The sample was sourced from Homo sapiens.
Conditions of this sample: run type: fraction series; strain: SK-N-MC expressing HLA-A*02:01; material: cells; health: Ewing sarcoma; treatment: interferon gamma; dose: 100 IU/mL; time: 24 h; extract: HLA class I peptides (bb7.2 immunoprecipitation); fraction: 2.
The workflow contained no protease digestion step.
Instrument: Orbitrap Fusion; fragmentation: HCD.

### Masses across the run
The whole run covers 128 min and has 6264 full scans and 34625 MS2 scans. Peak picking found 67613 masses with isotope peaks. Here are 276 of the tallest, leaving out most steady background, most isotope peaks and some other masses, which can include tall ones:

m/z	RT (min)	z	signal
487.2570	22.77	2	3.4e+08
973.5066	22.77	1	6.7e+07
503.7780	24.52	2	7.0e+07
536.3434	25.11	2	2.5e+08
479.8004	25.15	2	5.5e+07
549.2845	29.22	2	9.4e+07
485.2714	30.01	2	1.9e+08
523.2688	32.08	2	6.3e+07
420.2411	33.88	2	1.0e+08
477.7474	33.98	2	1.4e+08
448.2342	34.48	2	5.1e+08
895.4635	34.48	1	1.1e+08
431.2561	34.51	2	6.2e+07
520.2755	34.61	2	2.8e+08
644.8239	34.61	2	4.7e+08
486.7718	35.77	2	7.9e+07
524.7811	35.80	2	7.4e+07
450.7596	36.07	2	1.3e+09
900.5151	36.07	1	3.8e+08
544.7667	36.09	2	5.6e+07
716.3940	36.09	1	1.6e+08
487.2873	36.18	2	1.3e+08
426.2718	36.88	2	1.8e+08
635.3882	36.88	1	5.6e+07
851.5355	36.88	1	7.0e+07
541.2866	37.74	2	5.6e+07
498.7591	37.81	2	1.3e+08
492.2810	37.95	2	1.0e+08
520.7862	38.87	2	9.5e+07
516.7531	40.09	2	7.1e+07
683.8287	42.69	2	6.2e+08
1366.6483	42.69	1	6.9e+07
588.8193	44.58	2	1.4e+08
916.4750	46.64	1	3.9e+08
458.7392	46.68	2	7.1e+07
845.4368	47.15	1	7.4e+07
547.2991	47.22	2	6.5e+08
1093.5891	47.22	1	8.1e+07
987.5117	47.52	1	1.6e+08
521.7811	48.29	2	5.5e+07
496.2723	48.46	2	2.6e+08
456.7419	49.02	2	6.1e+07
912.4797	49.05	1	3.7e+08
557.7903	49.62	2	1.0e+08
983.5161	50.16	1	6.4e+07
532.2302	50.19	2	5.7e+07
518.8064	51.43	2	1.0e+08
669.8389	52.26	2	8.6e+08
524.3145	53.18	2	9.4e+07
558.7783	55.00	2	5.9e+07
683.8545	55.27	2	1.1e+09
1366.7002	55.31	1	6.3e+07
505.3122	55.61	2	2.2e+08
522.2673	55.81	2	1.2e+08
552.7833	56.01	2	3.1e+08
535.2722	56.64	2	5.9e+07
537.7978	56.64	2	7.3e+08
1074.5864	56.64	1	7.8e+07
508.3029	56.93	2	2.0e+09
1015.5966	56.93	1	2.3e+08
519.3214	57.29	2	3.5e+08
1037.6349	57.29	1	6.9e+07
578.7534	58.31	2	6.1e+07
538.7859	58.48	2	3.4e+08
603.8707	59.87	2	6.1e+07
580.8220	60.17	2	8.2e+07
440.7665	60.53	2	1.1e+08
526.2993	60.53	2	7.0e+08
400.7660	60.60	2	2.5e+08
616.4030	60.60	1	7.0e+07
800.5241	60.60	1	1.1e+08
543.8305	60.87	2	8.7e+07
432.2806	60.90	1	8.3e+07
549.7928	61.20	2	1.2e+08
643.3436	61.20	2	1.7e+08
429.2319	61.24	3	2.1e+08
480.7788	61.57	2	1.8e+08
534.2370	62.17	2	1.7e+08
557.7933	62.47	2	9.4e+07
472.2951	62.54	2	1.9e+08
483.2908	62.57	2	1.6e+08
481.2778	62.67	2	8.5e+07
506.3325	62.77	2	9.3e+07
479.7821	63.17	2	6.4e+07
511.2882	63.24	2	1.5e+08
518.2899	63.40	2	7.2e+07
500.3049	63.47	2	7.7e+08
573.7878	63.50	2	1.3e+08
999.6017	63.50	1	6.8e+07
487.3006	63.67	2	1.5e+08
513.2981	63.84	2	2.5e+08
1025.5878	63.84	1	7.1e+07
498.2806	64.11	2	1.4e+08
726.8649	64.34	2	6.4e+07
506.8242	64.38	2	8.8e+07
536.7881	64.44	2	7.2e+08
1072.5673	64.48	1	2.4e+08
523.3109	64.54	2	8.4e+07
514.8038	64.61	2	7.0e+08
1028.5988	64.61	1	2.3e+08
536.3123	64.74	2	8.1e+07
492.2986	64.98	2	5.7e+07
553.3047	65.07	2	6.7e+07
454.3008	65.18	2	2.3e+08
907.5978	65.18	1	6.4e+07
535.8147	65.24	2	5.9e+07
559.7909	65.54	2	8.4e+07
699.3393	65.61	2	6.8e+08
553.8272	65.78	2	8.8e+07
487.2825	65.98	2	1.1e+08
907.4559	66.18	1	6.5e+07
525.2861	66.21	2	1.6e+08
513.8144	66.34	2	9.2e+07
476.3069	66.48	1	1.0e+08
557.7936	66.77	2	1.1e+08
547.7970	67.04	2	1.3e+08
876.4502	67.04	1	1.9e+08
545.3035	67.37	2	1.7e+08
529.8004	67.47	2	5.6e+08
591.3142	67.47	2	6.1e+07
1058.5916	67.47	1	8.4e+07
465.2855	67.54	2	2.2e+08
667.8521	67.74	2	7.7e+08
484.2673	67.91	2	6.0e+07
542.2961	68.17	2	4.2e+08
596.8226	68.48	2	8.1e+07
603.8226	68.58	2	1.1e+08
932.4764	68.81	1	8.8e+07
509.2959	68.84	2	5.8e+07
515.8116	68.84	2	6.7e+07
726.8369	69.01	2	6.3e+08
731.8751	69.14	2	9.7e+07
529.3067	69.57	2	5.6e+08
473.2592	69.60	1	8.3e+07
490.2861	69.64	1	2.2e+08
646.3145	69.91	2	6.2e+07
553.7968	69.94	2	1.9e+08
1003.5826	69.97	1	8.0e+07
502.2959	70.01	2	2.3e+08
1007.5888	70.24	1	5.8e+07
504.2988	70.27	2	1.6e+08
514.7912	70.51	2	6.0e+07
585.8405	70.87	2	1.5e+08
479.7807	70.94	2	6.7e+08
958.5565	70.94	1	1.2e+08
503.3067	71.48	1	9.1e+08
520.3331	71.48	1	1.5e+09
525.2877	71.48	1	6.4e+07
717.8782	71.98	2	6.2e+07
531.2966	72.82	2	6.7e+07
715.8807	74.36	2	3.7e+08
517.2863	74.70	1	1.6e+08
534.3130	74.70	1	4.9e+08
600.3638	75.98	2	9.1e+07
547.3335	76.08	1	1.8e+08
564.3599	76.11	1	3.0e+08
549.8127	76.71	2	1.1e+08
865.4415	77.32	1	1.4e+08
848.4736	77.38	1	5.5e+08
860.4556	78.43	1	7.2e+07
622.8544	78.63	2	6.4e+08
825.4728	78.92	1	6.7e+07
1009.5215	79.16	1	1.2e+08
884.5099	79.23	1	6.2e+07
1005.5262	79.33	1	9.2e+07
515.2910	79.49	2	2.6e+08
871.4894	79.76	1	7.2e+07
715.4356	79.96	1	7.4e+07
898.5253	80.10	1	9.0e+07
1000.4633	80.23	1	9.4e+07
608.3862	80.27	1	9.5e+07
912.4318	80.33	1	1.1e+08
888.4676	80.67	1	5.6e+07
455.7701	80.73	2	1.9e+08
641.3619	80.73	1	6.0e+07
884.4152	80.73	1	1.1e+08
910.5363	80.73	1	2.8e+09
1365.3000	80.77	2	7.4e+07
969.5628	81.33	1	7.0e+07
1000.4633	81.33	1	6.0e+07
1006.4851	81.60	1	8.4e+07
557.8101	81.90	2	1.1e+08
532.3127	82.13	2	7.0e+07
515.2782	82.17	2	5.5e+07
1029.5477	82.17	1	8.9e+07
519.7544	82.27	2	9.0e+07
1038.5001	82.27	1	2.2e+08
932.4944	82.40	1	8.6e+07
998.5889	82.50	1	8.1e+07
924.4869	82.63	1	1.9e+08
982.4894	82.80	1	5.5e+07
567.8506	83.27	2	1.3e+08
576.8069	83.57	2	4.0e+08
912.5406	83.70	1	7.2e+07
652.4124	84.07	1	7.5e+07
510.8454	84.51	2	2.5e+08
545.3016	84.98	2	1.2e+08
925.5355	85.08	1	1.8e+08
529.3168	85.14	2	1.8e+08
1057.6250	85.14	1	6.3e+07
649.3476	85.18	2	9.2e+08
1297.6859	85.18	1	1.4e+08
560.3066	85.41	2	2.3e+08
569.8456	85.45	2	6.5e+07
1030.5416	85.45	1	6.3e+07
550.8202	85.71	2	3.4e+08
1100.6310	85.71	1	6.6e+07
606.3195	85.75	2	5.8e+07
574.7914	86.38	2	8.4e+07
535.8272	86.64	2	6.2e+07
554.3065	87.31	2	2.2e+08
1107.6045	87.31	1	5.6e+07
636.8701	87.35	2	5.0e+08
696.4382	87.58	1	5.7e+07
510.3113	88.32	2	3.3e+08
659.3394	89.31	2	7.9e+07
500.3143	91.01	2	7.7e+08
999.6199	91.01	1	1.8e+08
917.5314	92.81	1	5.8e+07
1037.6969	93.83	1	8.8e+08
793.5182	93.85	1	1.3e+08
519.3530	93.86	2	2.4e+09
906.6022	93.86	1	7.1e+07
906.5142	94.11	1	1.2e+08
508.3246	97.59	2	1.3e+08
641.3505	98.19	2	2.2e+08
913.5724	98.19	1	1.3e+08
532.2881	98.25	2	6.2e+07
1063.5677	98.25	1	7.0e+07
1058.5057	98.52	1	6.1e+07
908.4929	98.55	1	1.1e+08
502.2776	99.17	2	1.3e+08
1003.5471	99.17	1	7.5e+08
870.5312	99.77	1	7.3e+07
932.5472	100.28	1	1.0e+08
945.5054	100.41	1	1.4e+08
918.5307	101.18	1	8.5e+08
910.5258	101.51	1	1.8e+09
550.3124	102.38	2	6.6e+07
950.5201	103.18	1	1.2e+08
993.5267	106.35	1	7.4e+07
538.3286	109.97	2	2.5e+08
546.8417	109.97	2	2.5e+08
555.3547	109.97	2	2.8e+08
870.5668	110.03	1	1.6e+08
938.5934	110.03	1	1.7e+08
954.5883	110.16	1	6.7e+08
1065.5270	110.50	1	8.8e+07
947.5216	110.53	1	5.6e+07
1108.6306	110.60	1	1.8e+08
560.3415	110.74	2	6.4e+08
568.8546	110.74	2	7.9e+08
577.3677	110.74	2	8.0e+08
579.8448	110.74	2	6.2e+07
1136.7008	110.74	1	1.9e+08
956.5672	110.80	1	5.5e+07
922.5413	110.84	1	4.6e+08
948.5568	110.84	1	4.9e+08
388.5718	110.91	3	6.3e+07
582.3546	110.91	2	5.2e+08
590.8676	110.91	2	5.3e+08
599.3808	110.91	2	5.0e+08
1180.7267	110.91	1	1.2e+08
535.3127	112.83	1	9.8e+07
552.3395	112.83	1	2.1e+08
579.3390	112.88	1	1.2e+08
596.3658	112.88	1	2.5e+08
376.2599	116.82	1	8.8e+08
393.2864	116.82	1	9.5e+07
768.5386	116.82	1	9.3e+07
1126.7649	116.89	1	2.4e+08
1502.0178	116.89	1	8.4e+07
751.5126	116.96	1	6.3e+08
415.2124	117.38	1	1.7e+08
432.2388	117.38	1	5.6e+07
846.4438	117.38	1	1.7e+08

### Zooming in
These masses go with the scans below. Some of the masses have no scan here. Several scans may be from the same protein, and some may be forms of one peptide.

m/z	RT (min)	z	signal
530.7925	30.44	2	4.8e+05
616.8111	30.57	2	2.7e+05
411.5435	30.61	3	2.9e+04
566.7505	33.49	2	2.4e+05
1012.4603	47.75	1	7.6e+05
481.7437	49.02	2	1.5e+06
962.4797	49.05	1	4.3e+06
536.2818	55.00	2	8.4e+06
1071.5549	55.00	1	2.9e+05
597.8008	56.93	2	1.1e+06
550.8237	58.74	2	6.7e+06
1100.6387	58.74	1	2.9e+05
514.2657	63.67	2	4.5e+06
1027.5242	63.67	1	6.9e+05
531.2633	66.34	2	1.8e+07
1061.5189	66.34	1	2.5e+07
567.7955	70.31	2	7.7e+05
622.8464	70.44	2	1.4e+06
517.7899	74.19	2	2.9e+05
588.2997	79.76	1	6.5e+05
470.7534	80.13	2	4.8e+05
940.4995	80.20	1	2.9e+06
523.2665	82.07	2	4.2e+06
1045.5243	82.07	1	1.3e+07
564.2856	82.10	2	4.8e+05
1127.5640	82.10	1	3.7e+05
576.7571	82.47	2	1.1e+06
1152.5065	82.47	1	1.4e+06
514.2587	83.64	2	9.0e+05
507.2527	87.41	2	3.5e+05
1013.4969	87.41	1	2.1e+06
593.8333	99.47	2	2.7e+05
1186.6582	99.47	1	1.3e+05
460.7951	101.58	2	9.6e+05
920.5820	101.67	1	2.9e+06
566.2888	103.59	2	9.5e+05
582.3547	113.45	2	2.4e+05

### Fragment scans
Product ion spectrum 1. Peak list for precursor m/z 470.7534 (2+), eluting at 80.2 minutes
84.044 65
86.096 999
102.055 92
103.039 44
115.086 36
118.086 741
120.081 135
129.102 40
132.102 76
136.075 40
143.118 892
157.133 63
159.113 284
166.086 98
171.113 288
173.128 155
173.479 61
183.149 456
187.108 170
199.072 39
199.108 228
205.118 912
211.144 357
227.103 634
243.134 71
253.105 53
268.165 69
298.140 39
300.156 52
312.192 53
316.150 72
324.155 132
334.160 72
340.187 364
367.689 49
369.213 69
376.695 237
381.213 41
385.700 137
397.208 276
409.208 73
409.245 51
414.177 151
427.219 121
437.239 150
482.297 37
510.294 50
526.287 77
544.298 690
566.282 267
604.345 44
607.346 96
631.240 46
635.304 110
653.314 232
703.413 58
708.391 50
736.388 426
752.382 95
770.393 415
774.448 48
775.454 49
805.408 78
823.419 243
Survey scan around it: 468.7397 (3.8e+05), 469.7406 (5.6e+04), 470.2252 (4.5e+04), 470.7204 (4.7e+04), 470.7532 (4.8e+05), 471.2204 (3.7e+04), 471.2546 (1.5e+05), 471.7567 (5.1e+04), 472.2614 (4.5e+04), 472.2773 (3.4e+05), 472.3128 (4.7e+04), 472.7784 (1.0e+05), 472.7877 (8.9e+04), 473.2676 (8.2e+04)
Peptide: GLPEPLESV
Match probability: 99%
Protein: Amyloid beta precursor protein binding family B member 1 (APBB1, O00213)
Identified fragments: y1 118.086, y2 205.118, y3 334.160, y5 544.298, y7 770.393, b2 171.113, b3 268.165, b4 397.208, b6 607.346, b7 736.388, b8 823.419, y2-H2O 187.108, y3-H2O 316.150, y5-H2O 526.287, y7-H2O 752.382, b8-H2O 805.408, a2 143.118, a4 369.213, a7 708.391, internal-LP-CO 183.149, internal-PE-CO 199.108, internal-LP 211.144, internal-PE 227.103, internal-LE 243.134, internal-PEP 324.155, internal-LPE 340.187, internal-PLES 427.219, internal-LPEP 437.239, internal-PEPLE 566.282, internal-PEPLES 653.314, Imm-E-H2O 84.044, Imm-L/I 86.096, Imm-E 102.055

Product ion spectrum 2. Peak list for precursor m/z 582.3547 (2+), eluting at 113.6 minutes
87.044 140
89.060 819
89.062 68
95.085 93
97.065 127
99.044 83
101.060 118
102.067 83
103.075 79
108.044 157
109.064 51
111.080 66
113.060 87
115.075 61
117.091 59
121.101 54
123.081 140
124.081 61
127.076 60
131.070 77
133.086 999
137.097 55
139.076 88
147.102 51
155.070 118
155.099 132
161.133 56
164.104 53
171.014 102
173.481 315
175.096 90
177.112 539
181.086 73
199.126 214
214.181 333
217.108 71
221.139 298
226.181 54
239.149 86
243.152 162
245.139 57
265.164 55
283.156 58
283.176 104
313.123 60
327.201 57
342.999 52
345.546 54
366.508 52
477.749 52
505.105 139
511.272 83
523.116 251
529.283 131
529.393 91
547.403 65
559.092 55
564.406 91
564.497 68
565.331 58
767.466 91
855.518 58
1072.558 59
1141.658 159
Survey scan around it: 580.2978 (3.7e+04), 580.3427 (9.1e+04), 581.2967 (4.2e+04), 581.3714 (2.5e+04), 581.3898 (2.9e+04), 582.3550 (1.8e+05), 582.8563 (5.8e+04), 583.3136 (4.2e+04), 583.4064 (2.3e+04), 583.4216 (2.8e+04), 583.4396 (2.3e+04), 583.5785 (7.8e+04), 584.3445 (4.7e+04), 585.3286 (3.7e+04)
Peptide: none found

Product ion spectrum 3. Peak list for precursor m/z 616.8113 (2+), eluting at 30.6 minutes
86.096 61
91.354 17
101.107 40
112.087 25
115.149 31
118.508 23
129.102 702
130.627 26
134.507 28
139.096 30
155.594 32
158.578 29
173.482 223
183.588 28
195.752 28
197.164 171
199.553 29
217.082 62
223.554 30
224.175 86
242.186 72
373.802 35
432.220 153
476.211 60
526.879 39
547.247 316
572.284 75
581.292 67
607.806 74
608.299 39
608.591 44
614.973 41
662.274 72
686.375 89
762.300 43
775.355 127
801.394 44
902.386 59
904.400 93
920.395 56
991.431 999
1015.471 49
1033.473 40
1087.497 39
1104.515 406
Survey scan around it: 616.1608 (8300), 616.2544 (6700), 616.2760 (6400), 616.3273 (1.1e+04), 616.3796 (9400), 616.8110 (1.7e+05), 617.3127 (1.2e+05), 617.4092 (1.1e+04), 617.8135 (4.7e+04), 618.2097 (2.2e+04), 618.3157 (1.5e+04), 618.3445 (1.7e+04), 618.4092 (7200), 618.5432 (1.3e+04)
Peptide: KLSELDDRADA
Match probability: 99%
Protein: Vesicle-associated membrane protein 3 (VAMP3, Q15836) (or a close relative)
Identified fragments: y4 432.220, y5 547.247, y6 662.274, y7 775.355, y8 904.400, y9 991.431, y10 1104.515, b2 242.186, b6 686.375, b7 801.394, b10++ 572.284, y10-NH3 1087.497, b2-H2O 224.175, a1 101.107, parent-H2O++ 607.806, parent-NH3++ 608.299, internal-SE 217.082, Imm-L/I 86.096, Imm-R-NH3 112.087

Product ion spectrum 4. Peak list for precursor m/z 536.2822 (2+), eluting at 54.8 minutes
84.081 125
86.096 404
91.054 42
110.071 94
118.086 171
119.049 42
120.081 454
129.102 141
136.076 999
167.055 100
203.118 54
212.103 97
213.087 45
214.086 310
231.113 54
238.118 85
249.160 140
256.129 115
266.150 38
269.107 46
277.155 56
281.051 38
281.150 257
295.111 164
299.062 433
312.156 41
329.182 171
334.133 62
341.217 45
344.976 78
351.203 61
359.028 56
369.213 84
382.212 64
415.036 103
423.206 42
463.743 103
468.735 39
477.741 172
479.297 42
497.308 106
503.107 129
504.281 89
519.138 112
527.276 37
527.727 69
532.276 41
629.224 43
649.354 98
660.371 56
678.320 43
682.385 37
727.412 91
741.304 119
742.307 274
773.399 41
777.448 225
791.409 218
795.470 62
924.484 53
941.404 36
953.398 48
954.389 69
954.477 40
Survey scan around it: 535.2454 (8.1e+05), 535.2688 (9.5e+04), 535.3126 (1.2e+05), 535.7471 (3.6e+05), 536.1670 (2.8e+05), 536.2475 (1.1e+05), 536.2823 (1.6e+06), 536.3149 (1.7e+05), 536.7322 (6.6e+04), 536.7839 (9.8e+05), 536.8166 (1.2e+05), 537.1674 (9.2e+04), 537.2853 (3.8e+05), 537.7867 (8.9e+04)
Peptide: FM[Oxidation]KPGTLYV
Match probability: 99%
Protein: DNA-3-methyladenine glycosylase (MPG, P29372)
Identified fragments: y1 118.086, y2 281.150, y6 649.354, y7 777.448, y8 924.484, b2 295.111, b3 423.206, b7 791.409, b8 954.477, b8++ 477.741, b2-CH4SO 231.113, b7-CH4SO 727.412, b7-H2O 773.399, b8-H2O++ 468.735, parent-CH4SO++ 504.281, parent-H2O++ 527.276, internal-PGT-H2O 238.118, internal-LY-CO 249.160, internal-PGT 256.129, internal-LY 277.155, internal-PGTL 369.213, internal-PGTLY 532.276, Imm-K-NH3 84.081, Imm-L/I 86.096, Imm-F 120.081, Imm-Y 136.076

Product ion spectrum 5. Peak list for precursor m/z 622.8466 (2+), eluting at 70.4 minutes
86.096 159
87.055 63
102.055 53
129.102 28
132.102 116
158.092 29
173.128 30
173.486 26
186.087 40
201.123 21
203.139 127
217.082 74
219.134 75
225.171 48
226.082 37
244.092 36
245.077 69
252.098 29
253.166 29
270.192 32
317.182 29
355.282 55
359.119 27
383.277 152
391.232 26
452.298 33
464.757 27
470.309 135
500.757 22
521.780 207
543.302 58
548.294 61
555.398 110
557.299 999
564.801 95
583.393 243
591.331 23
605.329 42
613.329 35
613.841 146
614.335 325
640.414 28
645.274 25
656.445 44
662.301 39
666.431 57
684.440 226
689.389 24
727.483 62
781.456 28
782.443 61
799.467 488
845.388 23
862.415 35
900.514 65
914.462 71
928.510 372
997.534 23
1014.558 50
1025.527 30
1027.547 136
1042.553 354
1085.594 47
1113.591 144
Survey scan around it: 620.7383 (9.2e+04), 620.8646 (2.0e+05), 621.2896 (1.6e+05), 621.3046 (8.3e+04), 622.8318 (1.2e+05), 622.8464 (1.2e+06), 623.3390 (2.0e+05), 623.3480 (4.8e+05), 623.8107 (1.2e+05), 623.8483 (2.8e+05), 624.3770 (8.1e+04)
Peptide: RLISLTDENAL
Match probability: 99%
Protein: Endoplasmin (HSP90B1, P14625)
Identified fragments: y1 132.102, y2 203.139, y3 317.182, y6 662.301, y8 862.415, b2 270.192, b3 383.277, b4 470.309, b5 583.393, b6 684.440, b7 799.467, b8 928.510, b8++ 464.757, b9 1042.553, b9++ 521.780, b10 1113.591, b10++ 557.299, y6-NH3 645.274, y8-NH3 845.388, b2-NH3 253.166, b4-H2O 452.298, b6-H2O 666.431, b7-H2O 781.456, b7-NH3 782.443, b7-H2O++ 391.232, b9-NH3 1025.527, b10-H2O++ 548.294, a3 355.282, a5 555.398, a6 656.445, a8 900.514, a9 1014.558, a10 1085.594, parent-H2O++ 613.841, parent-NH3++ 614.335, internal-NA-CO 158.092, internal-IS-CO 173.128, internal-NA 186.087, internal-IS 201.123, internal-TD 217.082, internal-EN-H2O 226.082, internal-EN 244.092, internal-DE 245.077, internal-DEN 359.119, Imm-L/I 86.096, Imm-N 87.055, Imm-E 102.055

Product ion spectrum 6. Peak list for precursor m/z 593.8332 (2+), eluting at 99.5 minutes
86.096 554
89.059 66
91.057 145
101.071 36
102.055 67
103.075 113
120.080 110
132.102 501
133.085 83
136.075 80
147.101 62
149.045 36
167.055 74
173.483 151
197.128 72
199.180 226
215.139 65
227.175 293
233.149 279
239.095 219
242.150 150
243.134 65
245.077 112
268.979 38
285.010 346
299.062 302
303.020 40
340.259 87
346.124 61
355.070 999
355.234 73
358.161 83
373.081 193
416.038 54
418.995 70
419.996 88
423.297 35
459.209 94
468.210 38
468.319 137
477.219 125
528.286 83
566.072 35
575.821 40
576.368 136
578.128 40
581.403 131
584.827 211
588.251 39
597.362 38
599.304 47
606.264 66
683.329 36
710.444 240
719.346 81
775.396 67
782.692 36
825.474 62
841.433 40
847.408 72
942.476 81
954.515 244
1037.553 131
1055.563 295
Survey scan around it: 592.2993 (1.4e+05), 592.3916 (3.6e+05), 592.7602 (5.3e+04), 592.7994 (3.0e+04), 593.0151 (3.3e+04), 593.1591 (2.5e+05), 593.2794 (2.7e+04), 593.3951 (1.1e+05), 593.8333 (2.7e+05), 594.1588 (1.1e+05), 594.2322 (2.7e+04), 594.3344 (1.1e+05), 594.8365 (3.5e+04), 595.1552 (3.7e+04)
Peptide: LLLQLEDETL
Match probability: 99%
Protein: Amyloid beta precursor protein binding family B member 1 (APBB1, O00213)
Identified fragments: y1 132.102, y2 233.149, y4 477.219, y5 606.264, y6 719.346, y7 847.408, b2 227.175, b3 340.259, b4 468.319, b5 581.403, b6 710.444, b7 825.474, b8 954.515, b9 1055.563, y2-H2O 215.139, y4-H2O 459.209, y5-H2O 588.251, y8-H2O 942.476, b9-H2O 1037.553, a2 199.180, parent-H2O++ 584.827, internal-LQ 242.150, internal-LE 243.134, internal-ED 245.077, internal-DET 346.124, internal-LLQ 355.234, internal-LED 358.161, Imm-L/I 86.096, Imm-Q 101.071, Imm-E 102.055

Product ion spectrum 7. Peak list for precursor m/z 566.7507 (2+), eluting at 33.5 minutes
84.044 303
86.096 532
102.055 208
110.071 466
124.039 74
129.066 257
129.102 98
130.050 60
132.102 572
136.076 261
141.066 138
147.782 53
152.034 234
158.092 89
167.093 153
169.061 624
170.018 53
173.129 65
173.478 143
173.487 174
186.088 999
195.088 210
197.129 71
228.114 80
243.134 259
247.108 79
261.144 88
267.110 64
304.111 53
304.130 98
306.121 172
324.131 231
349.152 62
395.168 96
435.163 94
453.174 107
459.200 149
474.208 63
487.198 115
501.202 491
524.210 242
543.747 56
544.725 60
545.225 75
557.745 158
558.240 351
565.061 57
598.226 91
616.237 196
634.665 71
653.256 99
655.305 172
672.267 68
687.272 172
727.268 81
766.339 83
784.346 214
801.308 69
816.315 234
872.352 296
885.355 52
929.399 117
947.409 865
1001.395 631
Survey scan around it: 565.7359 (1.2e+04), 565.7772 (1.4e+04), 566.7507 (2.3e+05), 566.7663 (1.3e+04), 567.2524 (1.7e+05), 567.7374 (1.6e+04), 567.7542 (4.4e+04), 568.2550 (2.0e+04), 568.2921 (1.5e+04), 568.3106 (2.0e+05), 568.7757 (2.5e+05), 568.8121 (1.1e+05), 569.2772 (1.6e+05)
Peptide: GQYEGHEAEL
Match probability: 99%
Protein: RNA-binding protein 33 (RBM33, Q96EV2)
Identified fragments: y1 132.102, y2 261.144, y6 655.305, y7 784.346, y8 947.409, y8++ 474.208, b2 186.088, b3 349.152, b6 672.267, b7 801.308, b8 872.352, b9 1001.395, b9++ 501.202, y2-H2O 243.134, y7-H2O 766.339, y8-H2O 929.399, b2-NH3 169.061, a2 158.092, parent-H2O++ 557.745, parent-NH3++ 558.240, internal-GH-CO 167.093, internal-GH 195.088, internal-HE 267.110, internal-EGH-H2O 306.121, internal-EGH 324.131, internal-GHEA 395.168, internal-EGHE 453.174, Imm-E-H2O 84.044, Imm-L/I 86.096, Imm-E 102.055, Imm-H 110.071, Imm-Y 136.076

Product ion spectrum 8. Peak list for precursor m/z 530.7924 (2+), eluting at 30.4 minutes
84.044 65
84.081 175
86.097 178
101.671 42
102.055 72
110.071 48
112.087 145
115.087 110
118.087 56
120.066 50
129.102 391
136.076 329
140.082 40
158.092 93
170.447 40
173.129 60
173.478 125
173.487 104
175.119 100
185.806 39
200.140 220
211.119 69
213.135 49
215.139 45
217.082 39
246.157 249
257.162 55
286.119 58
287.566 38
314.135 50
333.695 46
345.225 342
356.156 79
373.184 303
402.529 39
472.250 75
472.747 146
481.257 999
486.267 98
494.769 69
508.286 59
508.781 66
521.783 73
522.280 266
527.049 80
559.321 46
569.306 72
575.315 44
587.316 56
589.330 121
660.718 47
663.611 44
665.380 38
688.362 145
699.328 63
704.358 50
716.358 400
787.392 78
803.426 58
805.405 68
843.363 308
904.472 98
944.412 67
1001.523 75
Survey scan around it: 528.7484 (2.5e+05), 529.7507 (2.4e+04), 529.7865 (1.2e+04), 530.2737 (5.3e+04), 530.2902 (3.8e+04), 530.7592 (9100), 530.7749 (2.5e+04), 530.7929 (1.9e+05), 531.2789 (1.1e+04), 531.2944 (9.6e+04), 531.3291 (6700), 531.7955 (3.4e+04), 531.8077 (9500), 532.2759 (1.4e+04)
Peptide: RTDLTEARV
Match probability: 99%
Protein: Homeobox protein aristaless-like 3 (ALX3, O95076) (or a close relative)
Identified fragments: y1 118.087, y3 345.225, y5 575.315, y7 803.426, y8 904.472, b3 373.184, b4 486.267, b5 587.316, b6 716.358, b7 787.392, b8++ 472.250, y2-NH3 257.162, b3-NH3 356.156, b5-H2O 569.306, b6-NH3 699.328, a5 559.321, a6 688.362, parent-H2O++ 521.783, parent-NH3++ 522.280, Imm-E-H2O 84.044, Imm-L/I 86.097, Imm-E 102.055, Imm-R-NH3 112.087

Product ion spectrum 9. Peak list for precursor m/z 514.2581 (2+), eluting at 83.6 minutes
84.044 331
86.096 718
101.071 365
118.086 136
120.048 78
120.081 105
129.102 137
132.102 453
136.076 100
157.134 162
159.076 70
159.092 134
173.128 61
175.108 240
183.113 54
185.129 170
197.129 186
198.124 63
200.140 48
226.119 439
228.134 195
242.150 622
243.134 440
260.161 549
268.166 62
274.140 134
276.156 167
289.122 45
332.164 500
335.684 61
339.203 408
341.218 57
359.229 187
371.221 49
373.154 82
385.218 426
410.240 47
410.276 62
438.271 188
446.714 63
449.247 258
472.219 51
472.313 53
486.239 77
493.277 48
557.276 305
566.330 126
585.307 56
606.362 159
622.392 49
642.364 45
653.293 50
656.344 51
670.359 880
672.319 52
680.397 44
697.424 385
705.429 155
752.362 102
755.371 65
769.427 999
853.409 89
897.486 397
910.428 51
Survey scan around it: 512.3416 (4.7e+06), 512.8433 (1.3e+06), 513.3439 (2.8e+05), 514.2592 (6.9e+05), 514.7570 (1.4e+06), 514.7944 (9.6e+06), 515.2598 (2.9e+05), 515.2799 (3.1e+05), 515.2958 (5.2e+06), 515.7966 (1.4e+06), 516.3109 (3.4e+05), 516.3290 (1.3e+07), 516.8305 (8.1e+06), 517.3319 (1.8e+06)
Peptide: QVFDYVTGV
Match probability: 70%
Protein: ATP-binding cassette sub-family F member 3 (ABCF3, Q9NUQ8), if the peptide is right
Identified fragments: y1 118.086, y2 175.108, y3 276.156, b2 228.134, b5 653.293, b6 752.362, b7 853.409, b8 910.428, b4-H2O 472.219, a1 101.071, a2 200.140, Imm-Q-NH3 84.044, Imm-F 120.081, Imm-Y 136.076

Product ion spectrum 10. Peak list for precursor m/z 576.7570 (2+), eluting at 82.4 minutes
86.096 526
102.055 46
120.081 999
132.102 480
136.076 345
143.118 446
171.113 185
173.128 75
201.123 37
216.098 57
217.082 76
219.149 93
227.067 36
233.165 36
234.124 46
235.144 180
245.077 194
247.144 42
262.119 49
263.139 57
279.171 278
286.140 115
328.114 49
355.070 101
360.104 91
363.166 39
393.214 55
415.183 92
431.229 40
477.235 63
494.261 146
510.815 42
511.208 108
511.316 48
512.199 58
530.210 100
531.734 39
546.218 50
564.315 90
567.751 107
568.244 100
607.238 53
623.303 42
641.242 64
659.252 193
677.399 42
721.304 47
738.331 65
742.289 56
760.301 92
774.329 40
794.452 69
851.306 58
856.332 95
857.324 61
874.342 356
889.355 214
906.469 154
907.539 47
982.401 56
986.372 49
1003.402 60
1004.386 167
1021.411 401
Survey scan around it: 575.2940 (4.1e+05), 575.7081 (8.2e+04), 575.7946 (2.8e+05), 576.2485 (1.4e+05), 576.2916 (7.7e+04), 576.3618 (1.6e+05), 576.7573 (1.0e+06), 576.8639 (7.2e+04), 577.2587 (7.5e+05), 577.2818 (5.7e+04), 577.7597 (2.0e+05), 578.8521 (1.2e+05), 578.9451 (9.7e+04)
Peptide: GLDEDETNFL
Match probability: 99%
Protein: PSME3-interacting protein (PSME3IP1, Q9GZU8)
Identified fragments: y1 132.102, y2 279.171, y3 393.214, y4 494.261, y5 623.303, y6 738.331, y8 982.401, b2 171.113, b3 286.140, b4 415.183, b5 530.210, b6 659.252, b7 760.301, b8 874.342, b9 1021.411, y4-NH3 477.235, y6-NH3 721.304, b5-H2O 512.199, b6-H2O 641.242, b7-H2O 742.289, b8-H2O 856.332, b8-NH3 857.324, b9-H2O 1003.402, b9-NH3 1004.386, a2 143.118, parent-H2O++ 567.751, parent-NH3++ 568.244, internal-TN 216.098, internal-DE-CO 217.082, internal-DE-H2O 227.067, internal-NF-CO 234.124, internal-DE 245.077, internal-NF 262.119, internal-DED 360.104, internal-TNF 363.166, Imm-L/I 86.096, Imm-E 102.055, Imm-F 120.081

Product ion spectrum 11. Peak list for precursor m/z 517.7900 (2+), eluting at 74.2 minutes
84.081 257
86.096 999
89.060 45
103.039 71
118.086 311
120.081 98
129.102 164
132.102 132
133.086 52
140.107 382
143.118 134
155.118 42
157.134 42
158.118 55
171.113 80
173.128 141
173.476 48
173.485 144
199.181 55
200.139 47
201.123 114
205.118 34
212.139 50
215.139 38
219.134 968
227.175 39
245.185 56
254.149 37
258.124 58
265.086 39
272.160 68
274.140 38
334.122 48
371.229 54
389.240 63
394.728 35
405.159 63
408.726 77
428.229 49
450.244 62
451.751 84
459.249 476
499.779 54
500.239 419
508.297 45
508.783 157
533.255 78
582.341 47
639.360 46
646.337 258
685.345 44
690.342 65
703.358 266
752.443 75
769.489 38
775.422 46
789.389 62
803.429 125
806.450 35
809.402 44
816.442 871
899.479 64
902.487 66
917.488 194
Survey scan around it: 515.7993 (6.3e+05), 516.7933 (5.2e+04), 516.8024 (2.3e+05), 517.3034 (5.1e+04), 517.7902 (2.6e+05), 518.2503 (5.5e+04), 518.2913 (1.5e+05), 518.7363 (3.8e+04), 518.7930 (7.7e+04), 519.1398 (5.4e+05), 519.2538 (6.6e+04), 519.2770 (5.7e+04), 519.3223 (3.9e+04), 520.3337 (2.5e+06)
Peptide: KM[Oxidation]WAIGITV
Match probability: 99%
Protein: Vesicle-associated membrane protein 3 (VAMP3, Q15836)
Identified fragments: y1 118.086, y2 219.134, y4 389.240, b4 533.255, b5 646.337, b6 703.358, b7 816.442, b7++ 408.726, b8 917.488, b8++ 459.249, y2-H2O 201.123, y4-H2O 371.229, b2-CH4SO 212.139, b2-H2O 258.124, b5-CH4SO 582.341, b6-CH4SO 639.360, b6-H2O 685.345, b7-CH4SO 752.443, b8-H2O 899.479, b8-H2O++ 450.244, parent-H2O++ 508.783, internal-IG-CO 143.118, internal-IG 171.113, internal-IT 215.139, internal-GIT-H2O 254.149, internal-GIT 272.160, internal-M[Oxidation]W 334.122, internal-M[Oxidation]WA 405.159, internal-WAIG 428.229, Imm-K-NH3 84.081, Imm-L/I 86.096

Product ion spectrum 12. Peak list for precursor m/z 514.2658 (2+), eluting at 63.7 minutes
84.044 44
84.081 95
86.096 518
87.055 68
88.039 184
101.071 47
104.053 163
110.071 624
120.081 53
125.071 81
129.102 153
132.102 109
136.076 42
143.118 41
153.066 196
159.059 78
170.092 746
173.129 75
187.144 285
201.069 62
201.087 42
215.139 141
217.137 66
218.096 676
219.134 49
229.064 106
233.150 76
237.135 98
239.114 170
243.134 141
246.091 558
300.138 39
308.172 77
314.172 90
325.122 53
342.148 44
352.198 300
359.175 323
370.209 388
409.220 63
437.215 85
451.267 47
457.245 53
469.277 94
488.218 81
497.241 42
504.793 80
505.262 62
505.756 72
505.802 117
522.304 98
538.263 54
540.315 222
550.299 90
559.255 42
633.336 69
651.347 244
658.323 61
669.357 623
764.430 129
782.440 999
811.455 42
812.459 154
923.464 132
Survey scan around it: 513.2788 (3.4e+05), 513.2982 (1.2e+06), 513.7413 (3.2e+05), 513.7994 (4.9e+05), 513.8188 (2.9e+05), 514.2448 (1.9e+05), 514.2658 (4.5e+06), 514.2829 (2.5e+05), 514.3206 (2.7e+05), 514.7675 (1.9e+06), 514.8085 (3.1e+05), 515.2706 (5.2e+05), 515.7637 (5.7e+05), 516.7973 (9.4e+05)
Peptide: NMLEAVHTI
Match probability: 99%
Protein: Dual specificity protein kinase TTK (TTK, P33981)
Identified fragments: y1 132.102, y2 233.150, y3 370.209, y4 469.277, y5 540.315, y6 669.357, y7 782.440, y8++ 457.245, b2 246.091, b3 359.175, b4 488.218, b5 559.255, b6 658.323, y2-H2O 215.139, y3-H2O 352.198, y4-H2O 451.267, y5-H2O 522.304, y6-H2O 651.347, y7-H2O 764.430, b2-NH3 229.064, b3-NH3 342.148, a1 87.055, a2 218.096, parent-H2O++ 505.262, parent-NH3++ 505.756, internal-EA 201.087, internal-VH 237.135, internal-HT 239.114, internal-LE 243.134, internal-AVH 308.172, internal-LEA 314.172, internal-AVHT 409.220, internal-EAVH 437.215, Imm-E-H2O 84.044, Imm-L/I 86.096, Imm-M 104.053, Imm-H 110.071

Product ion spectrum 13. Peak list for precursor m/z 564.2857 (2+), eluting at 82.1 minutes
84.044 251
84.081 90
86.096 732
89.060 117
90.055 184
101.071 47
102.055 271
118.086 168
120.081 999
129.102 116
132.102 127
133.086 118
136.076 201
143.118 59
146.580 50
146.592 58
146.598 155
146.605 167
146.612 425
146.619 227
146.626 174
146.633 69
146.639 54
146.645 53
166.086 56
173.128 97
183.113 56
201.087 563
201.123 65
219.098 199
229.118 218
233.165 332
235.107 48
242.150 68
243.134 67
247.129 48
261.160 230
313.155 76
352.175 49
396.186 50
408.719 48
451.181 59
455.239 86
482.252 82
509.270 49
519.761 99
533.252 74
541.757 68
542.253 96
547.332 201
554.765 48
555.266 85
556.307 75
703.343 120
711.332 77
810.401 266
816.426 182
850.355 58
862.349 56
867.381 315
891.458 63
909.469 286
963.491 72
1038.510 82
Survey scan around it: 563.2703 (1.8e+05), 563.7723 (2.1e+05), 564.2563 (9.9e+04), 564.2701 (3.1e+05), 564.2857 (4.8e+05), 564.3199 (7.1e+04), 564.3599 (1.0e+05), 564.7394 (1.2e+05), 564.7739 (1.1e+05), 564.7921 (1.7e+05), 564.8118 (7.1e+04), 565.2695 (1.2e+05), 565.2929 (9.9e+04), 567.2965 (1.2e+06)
Peptide: FLYATDVVEA
Match probability: 99%
Protein: dTDP-D-glucose 4,6-dehydratase (TGDS, O95455)
Identified fragments: y1 90.055, y2 219.098, b2 261.160, b6 711.332, b7 810.401, b8 909.469, b9 1038.510, y2-H2O 201.087, b8-H2O 891.458, a2 233.165, internal-VE-CO 201.123, internal-VE 229.118, internal-YA 235.107, internal-YATD 451.181, Imm-E-H2O 84.044, Imm-L/I 86.096, Imm-E 102.055, Imm-F 120.081, Imm-Y 136.076

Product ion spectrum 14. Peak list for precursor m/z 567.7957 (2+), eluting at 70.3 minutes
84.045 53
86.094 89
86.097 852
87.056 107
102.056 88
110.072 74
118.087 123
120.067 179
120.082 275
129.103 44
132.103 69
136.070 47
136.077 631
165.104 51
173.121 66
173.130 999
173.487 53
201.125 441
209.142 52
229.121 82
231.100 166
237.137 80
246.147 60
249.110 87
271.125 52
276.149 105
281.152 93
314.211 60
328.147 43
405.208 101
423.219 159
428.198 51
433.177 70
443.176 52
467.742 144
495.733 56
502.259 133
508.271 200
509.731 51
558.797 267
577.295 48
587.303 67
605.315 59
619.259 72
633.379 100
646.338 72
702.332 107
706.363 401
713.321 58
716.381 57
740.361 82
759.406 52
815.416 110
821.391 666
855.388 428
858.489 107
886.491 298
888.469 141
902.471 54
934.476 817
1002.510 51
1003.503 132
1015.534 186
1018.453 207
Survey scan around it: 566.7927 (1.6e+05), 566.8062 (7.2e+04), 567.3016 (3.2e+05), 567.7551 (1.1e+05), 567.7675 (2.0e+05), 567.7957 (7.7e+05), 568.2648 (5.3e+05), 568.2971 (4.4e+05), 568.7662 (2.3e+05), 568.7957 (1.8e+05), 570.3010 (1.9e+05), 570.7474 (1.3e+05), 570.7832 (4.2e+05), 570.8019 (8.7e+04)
Peptide: SLIDMRGIET
Match probability: 99%
Protein: Structural maintenance of chromosomes protein 6 (SMC6, Q96SB8)
Identified fragments: y1 120.067, y2 249.110, y6 706.363, y7 821.391, y8 934.476, y8++ 467.742, b2 201.125, b3 314.211, b6 716.381, b8 886.491, b9 1015.534, b9++ 508.271, y1-H2O 102.056, y2-H2O 231.100, a2 173.130, parent-H2O++ 558.797, internal-ID 229.121, Imm-E-H2O 84.045, Imm-L/I 86.097
Looks chimeric with: HVWPGYDYV, 2+, precursor 568.26. Ions: y1 118.087, b2 237.137, y2 281.152, b3 423.219, b5 577.295, y6 713.321, b6 740.361, b7 855.388, b8 1018.453

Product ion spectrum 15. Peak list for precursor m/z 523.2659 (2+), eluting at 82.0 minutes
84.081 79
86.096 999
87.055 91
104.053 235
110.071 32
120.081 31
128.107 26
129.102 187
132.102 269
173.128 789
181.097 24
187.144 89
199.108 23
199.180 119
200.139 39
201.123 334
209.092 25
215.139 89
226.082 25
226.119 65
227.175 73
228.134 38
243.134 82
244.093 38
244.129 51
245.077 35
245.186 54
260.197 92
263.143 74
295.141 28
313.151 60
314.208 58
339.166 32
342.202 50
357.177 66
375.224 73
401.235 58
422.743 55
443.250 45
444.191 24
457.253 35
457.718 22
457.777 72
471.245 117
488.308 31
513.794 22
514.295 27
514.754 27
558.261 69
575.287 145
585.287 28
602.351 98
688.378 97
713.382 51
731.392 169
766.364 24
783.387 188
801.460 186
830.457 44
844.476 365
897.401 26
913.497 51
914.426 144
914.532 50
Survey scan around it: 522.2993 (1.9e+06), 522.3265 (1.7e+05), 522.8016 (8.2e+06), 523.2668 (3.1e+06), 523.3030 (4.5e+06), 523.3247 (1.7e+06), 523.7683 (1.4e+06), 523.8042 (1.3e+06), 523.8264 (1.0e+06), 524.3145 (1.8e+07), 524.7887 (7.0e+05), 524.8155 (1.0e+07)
Peptide: LLDEPTNML
Match probability: 99%
Protein: ATP-binding cassette sub-family F member 3 (ABCF3, Q9NUQ8)
Identified fragments: y1 132.102, y2 263.143, y5 575.287, b2 227.175, b3 342.202, b4 471.245, b7 783.387, b8 914.426, y5-NH3 558.261, b7-NH3 766.364, b8-NH3 897.401, a2 199.180, a3 314.208, parent-NH3++ 514.754, internal-PTN-H2O 295.141, internal-PTN 313.151, internal-PTNM 444.191, Imm-L/I 86.096, Imm-N 87.055, Imm-M 104.053
Looks chimeric with: SLLENLDKL, 2+, precursor 522.80. Ions: b2 201.123, y2 260.197, y3 375.224, b4 443.250, y4 488.308, y5 602.351, y6 731.392, y7 844.476, b8 913.497

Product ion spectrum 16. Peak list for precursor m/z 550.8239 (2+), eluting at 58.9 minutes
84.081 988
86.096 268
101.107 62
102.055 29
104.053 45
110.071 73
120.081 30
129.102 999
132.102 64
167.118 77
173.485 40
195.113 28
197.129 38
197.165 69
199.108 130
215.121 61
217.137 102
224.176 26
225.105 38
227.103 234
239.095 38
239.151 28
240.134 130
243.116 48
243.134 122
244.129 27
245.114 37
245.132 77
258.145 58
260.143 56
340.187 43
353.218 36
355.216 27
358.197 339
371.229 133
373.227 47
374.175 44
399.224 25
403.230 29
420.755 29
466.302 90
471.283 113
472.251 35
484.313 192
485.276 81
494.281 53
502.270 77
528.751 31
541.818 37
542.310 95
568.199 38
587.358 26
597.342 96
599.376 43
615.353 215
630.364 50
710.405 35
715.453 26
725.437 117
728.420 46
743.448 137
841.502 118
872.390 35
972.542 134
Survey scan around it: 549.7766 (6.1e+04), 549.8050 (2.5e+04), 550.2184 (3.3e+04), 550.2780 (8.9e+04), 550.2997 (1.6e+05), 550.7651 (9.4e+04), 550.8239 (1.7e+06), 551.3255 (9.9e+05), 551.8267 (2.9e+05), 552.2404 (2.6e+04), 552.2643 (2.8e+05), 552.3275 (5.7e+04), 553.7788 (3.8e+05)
Peptide: KMLEKLPEL
Match probability: 99%
Protein: ATP-binding cassette sub-family F member 3 (ABCF3, Q9NUQ8)
Identified fragments: y1 132.102, y3 358.197, y4 471.283, y5 599.376, y6 728.420, y7 841.502, y8 972.542, b2 260.143, b3 373.227, b4 502.270, b5 630.364, b6 743.448, b7++ 420.755, b8++ 485.276, y2-H2O 243.134, y3-H2O 340.187, y6-H2O 710.405, b2-NH3 243.116, b3-H2O 355.216, b6-H2O 725.437, a1 101.107, a6 715.453, parent-H2O++ 541.818, parent-NH3++ 542.310, internal-LEK-H2O 353.218, internal-LEK 371.229, internal-MLE 374.175, internal-LEKL 484.313, Imm-K-NH3 84.081, Imm-L/I 86.096, Imm-E 102.055, Imm-M 104.053

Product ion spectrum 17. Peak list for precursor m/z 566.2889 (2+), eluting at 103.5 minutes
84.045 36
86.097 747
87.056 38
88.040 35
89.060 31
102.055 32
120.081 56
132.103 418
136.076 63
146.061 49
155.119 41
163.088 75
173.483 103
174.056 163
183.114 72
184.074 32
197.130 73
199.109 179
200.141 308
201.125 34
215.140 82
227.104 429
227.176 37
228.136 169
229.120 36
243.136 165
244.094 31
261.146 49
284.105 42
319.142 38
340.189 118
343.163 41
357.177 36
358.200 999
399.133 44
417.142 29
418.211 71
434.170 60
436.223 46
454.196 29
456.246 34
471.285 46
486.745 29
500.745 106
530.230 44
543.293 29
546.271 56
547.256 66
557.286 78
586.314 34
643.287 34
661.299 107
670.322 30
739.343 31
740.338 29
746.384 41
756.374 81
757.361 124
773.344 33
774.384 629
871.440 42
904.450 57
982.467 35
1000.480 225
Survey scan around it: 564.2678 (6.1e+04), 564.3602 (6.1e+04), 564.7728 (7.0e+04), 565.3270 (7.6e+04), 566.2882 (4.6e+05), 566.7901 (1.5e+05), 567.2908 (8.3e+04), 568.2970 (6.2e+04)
Peptide: no reliable match

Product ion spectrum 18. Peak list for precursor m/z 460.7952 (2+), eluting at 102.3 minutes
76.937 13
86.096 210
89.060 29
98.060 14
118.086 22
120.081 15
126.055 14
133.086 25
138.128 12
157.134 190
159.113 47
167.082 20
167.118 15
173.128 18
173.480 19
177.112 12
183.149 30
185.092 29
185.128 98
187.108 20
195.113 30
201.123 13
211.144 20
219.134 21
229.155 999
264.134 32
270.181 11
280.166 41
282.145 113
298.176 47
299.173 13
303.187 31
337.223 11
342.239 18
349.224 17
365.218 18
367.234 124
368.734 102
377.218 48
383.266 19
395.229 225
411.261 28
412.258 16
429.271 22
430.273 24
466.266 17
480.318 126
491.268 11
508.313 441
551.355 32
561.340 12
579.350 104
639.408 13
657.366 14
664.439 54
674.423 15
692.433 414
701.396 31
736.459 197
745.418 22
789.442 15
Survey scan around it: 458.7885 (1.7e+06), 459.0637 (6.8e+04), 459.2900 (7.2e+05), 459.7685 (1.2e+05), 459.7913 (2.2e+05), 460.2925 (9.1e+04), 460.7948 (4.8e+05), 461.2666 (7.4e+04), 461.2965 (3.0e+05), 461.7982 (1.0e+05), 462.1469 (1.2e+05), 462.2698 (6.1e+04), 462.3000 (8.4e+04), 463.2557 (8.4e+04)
Peptide: ALPPSLIPL
Match probability: 85%
Protein: E3 ubiquitin-protein ligase RNF213 (RNF213, Q63HN8)
Identified fragments: y2 229.155, y3 342.239, y6 639.408, y7 736.459, b2 185.128, b5 466.266, b6 579.350, b7 692.433, y2-H2O 211.144, b2-H2O 167.118, b6-H2O 561.340, b7-H2O 674.423, a2 157.134, a6 551.355, a7 664.439, internal-PS-H2O 167.082, internal-SL-CO 173.128, internal-PS 185.092, internal-PP 195.113, internal-SL 201.123, internal-PPS-H2O 264.134, internal-PSL-H2O 280.166, internal-PPS 282.145, internal-PSL 298.176, internal-LPPS 395.229, internal-PSLI 411.261, internal-PPSLI 508.313, Imm-L/I 86.096

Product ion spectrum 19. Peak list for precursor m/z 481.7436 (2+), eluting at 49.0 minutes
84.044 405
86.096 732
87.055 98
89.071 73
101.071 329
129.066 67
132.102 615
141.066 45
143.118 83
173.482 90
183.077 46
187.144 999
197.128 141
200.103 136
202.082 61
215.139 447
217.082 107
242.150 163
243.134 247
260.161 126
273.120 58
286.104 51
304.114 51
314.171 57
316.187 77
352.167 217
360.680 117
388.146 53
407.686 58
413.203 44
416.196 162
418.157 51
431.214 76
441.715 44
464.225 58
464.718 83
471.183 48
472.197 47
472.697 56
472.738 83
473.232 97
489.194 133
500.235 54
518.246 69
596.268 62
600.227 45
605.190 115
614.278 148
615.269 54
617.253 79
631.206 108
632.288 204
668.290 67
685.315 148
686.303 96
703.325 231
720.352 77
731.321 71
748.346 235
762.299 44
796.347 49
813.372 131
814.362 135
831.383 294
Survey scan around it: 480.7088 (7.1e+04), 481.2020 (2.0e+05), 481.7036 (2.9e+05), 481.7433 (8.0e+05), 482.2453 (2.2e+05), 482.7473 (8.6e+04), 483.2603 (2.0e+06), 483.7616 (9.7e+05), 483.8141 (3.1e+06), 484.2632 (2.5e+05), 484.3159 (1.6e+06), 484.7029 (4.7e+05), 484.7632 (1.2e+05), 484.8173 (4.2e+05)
Peptide: TLTDSNAQL
Match probability: 99%
Protein: Centromere protein K (CENPK, Q9BS16)
Identified fragments: y1 132.102, y2 260.161, y7 748.346, b2 215.139, b3 316.187, b4 431.214, b5 518.246, b6 632.288, b7 703.325, b8 831.383, y2-H2O 242.150, y2-NH3 243.134, y3-NH3 314.171, y7-NH3 731.321, b2-H2O 197.128, b4-H2O 413.203, b5-H2O 500.235, b6-H2O 614.278, b7-H2O 685.315, b7-NH3 686.303, b8-H2O 813.372, b8-NH3 814.362, a2 187.144, parent-H2O++ 472.738, parent-NH3++ 473.232, internal-AQ 200.103, internal-SN 202.082, internal-TD 217.082, internal-SNA 273.120, internal-TDS-H2O 286.104, internal-TDS 304.114, internal-DSNA 388.146, internal-TDSN 418.157, Imm-Q-NH3 84.044, Imm-L/I 86.096, Imm-N 87.055, Imm-Q 101.071

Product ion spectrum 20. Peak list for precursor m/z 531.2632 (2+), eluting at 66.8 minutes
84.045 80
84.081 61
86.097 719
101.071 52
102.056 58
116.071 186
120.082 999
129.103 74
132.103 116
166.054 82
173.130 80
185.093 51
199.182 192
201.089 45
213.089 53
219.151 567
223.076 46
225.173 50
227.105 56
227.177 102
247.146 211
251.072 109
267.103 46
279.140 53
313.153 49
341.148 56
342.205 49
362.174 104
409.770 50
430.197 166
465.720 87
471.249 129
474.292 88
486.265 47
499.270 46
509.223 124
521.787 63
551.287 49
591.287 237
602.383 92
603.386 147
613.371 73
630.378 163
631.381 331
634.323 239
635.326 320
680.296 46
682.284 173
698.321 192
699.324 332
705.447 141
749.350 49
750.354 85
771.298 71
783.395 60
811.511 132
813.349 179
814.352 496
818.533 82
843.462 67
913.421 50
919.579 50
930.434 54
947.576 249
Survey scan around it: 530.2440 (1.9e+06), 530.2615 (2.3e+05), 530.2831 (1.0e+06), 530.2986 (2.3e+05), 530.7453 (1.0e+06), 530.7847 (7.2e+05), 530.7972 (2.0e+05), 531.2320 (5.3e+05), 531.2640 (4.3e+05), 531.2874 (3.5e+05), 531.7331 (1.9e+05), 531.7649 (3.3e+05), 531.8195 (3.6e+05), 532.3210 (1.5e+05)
Relative to scan 15, the neutral mass is about 15.99 Da heavier. Recurring here: scan 15's b2, b3, b4, b7 and y1. Moved by the same mass: scan 15's b8 to 930.434, y2 to 279.140, y5 to 591.287.
Peptide: LLDEPTNM[Oxidation]L
Match probability: 99%
Protein: ATP-binding cassette sub-family F member 3 (ABCF3, Q9NUQ8)
Identified fragments: y1 132.103, y2 279.140, y5 591.287, b2 227.177, b3 342.205, b4 471.249, b7 783.395, b8 930.434, a2 199.182, parent-CH4SO++ 499.270, Imm-E-H2O 84.045, Imm-L/I 86.097, Imm-E 102.056

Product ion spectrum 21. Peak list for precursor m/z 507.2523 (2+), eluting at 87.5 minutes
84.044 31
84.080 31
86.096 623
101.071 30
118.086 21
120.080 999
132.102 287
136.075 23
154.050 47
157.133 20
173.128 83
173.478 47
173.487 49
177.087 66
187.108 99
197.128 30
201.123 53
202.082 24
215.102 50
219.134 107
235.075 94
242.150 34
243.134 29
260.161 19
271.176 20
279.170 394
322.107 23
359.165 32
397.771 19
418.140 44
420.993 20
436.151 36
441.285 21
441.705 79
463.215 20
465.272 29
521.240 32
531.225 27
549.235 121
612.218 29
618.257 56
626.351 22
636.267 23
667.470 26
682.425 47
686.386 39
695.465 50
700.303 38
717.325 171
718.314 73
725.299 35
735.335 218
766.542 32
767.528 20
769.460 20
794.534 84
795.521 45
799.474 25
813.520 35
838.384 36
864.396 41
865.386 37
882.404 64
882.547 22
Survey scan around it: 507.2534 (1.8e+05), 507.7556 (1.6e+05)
Peptide: SM[Oxidation]SNISVFL
Match probability: 99%
Protein: Meckelin (TMEM67, Q5HYA8)
Identified fragments: y1 132.102, y2 279.170, y4 465.272, b2 235.075, b3 322.107, b4 436.151, b5 549.235, b6 636.267, b7 735.335, b8 882.404, b4-H2O 418.140, b5-H2O 531.225, b6-H2O 618.257, b7-H2O 717.325, b7-NH3 718.314, b8-H2O 864.396, b8-NH3 865.386, a5 521.240, internal-IS-CO 173.128, internal-SV 187.108, internal-IS 201.123, internal-SN 202.082, Imm-L/I 86.096, Imm-F 120.080

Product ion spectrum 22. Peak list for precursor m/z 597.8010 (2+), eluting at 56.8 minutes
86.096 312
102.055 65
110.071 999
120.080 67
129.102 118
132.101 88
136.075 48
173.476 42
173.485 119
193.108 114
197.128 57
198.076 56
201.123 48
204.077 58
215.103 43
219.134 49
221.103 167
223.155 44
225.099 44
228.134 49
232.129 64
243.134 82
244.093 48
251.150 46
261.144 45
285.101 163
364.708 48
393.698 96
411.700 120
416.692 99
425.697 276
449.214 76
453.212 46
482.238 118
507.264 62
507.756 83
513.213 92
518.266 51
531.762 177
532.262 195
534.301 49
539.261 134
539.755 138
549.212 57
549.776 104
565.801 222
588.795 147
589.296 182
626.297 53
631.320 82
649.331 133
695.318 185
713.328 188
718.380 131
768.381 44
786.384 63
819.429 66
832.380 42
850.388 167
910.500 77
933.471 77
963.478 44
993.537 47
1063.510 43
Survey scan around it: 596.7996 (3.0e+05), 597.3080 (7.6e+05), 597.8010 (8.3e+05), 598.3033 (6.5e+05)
Peptide: HM[Oxidation]IDLSHINV
Match probability: 99%
Protein: RNA-binding protein 33 (RBM33, Q96EV2)
Identified fragments: y2 232.129, y8 910.500, b2 285.101, b4 513.213, b5 626.297, b6 713.328, b7 850.388, b7++ 425.697, b8 963.478, b8++ 482.238, b9++ 539.261, y2-NH3 215.103, y9-CH4SO 993.537, b2-CH4SO 221.103, b4-CH4SO 449.214, b6-CH4SO 649.331, b6-H2O 695.318, b7-CH4SO 786.384, b7-H2O 832.380, b7-H2O++ 416.692, parent-CH4SO++ 565.801, parent-H2O++ 588.795, internal-LS 201.123, internal-HI-CO 223.155, internal-SH 225.099, internal-IN 228.134, internal-HI 251.150, internal-DLSH 453.212, Imm-L/I 86.096, Imm-H 110.071, parent-H2O++ M+1 589.296
Looks chimeric with: KM[Oxidation]LESITNEL, 2+, precursor 597.31. Ions: y1 132.101, y2 261.144, b4 518.266, b6 718.380, b7 819.429, b8 933.471

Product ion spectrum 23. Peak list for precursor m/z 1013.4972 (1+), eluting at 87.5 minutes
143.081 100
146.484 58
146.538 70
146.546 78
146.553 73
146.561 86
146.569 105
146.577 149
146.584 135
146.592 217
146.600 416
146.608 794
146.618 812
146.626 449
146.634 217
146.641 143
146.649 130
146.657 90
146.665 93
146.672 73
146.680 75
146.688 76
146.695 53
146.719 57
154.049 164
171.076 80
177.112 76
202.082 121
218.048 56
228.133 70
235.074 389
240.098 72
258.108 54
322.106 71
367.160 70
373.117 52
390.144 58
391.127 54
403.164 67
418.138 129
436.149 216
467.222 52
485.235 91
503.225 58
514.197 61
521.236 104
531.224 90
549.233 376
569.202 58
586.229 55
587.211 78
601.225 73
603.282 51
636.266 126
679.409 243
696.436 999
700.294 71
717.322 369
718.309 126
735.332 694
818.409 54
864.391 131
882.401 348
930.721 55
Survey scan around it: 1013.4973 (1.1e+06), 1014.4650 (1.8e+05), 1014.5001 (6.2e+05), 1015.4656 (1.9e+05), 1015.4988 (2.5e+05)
The same neutral mass as scan 21, in a different charge state and at about the same time. Shared peaks include that scan's b2, b3, b4, b5, b6, b7 and b8.
Peptide: SM[Oxidation]SNISVFL
Match probability: 99%
Protein: Meckelin (TMEM67, Q5HYA8)
Identified fragments: b2 235.074, b3 322.106, b4 436.149, b5 549.233, b6 636.266, b7 735.332, b8 882.401, b2-CH4SO 171.076, b3-CH4SO 258.108, b4-H2O 418.138, b5-CH4SO 485.235, b5-H2O 531.224, b7-H2O 717.322, b7-NH3 718.309, b8-H2O 864.391, a5 521.236

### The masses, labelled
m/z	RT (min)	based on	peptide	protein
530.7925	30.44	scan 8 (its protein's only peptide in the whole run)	RTDLTEARV	ALX3 (or a close relative) (rests on one peptide)
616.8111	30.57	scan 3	KLSELDDRADA	VAMP3 (or a close relative)
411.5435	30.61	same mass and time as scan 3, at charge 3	KLSELDDRADA	VAMP3 (or a close relative)
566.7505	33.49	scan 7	GQYEGHEAEL	RBM33
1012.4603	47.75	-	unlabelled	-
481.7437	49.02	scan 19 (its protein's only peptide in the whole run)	TLTDSNAQL	CENPK (rests on one peptide)
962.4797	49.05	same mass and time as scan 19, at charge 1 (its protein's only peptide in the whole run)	TLTDSNAQL	CENPK (rests on one peptide)
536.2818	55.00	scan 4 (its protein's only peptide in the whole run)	FM[Oxidation]KPGTLYV	MPG (rests on one peptide)
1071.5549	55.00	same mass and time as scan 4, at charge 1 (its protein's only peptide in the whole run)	FM[Oxidation]KPGTLYV	MPG (rests on one peptide)
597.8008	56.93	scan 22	HM[Oxidation]IDLSHINV	RBM33
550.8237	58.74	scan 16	KMLEKLPEL	ABCF3
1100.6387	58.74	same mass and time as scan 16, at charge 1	KMLEKLPEL	ABCF3
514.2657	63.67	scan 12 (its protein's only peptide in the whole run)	NMLEAVHTI	TTK (rests on one peptide)
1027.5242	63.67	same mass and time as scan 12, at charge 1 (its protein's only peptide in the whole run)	NMLEAVHTI	TTK (rests on one peptide)
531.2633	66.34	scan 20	LLDEPTNM[Oxidation]L	ABCF3
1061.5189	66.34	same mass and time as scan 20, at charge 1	LLDEPTNM[Oxidation]L	ABCF3
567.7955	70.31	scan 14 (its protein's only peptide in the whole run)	SLIDMRGIET	SMC6 (rests on one peptide)
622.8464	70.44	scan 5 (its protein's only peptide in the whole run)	RLISLTDENAL	HSP90B1 (rests on one peptide)
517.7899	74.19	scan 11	KM[Oxidation]WAIGITV	VAMP3
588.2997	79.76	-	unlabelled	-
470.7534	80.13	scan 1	GLPEPLESV	APBB1
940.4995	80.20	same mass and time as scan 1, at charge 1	GLPEPLESV	APBB1
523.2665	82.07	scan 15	LLDEPTNML	ABCF3
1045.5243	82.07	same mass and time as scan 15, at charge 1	LLDEPTNML	ABCF3
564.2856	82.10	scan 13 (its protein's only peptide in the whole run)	FLYATDVVEA	TGDS (rests on one peptide)
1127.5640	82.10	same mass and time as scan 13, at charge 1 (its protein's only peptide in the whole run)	FLYATDVVEA	TGDS (rests on one peptide)
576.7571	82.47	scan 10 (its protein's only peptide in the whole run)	GLDEDETNFL	PSME3IP1 (rests on one peptide)
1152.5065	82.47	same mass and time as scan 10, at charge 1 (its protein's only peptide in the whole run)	GLDEDETNFL	PSME3IP1 (rests on one peptide)
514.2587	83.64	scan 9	QVFDYVTGV (uncertain)	ABCF3, if the peptide is right
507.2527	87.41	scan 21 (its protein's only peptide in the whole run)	SM[Oxidation]SNISVFL	TMEM67 (rests on one peptide)
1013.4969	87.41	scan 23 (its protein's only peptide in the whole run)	SM[Oxidation]SNISVFL	TMEM67 (rests on one peptide)
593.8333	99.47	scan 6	LLLQLEDETL	APBB1
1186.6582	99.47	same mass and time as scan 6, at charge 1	LLLQLEDETL	APBB1
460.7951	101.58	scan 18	ALPPSLIPL	RNF213
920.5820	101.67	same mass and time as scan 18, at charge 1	ALPPSLIPL	RNF213
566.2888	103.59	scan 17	unlabelled	-
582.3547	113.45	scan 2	unlabelled	-

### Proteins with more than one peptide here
- Scans 1 and 6: 2 peptides of Amyloid beta precursor protein binding family B member 1 (APBB1, O00213). These scans cover residues 178-186 and 422-431 of its 710 residues.
- Scans 3 and 11: 2 peptides of Vesicle-associated membrane protein 3 (VAMP3, Q15836). These scans cover residues 42-52 and 77-85 of its 100 residues. 1 of the peptides could also come from a close relative.
- Scans 7 and 22: 2 peptides of RNA-binding protein 33 (RBM33, Q96EV2). These scans cover residues 146-155 and 1156-1165 of its 1170 residues.
- Scans 15, 16 and 20: 2 peptides of ATP-binding cassette sub-family F member 3 (ABCF3, Q9NUQ8). These scans cover residues 350-358 and 459-467 of its 709 residues. Scan 9 may belong here too.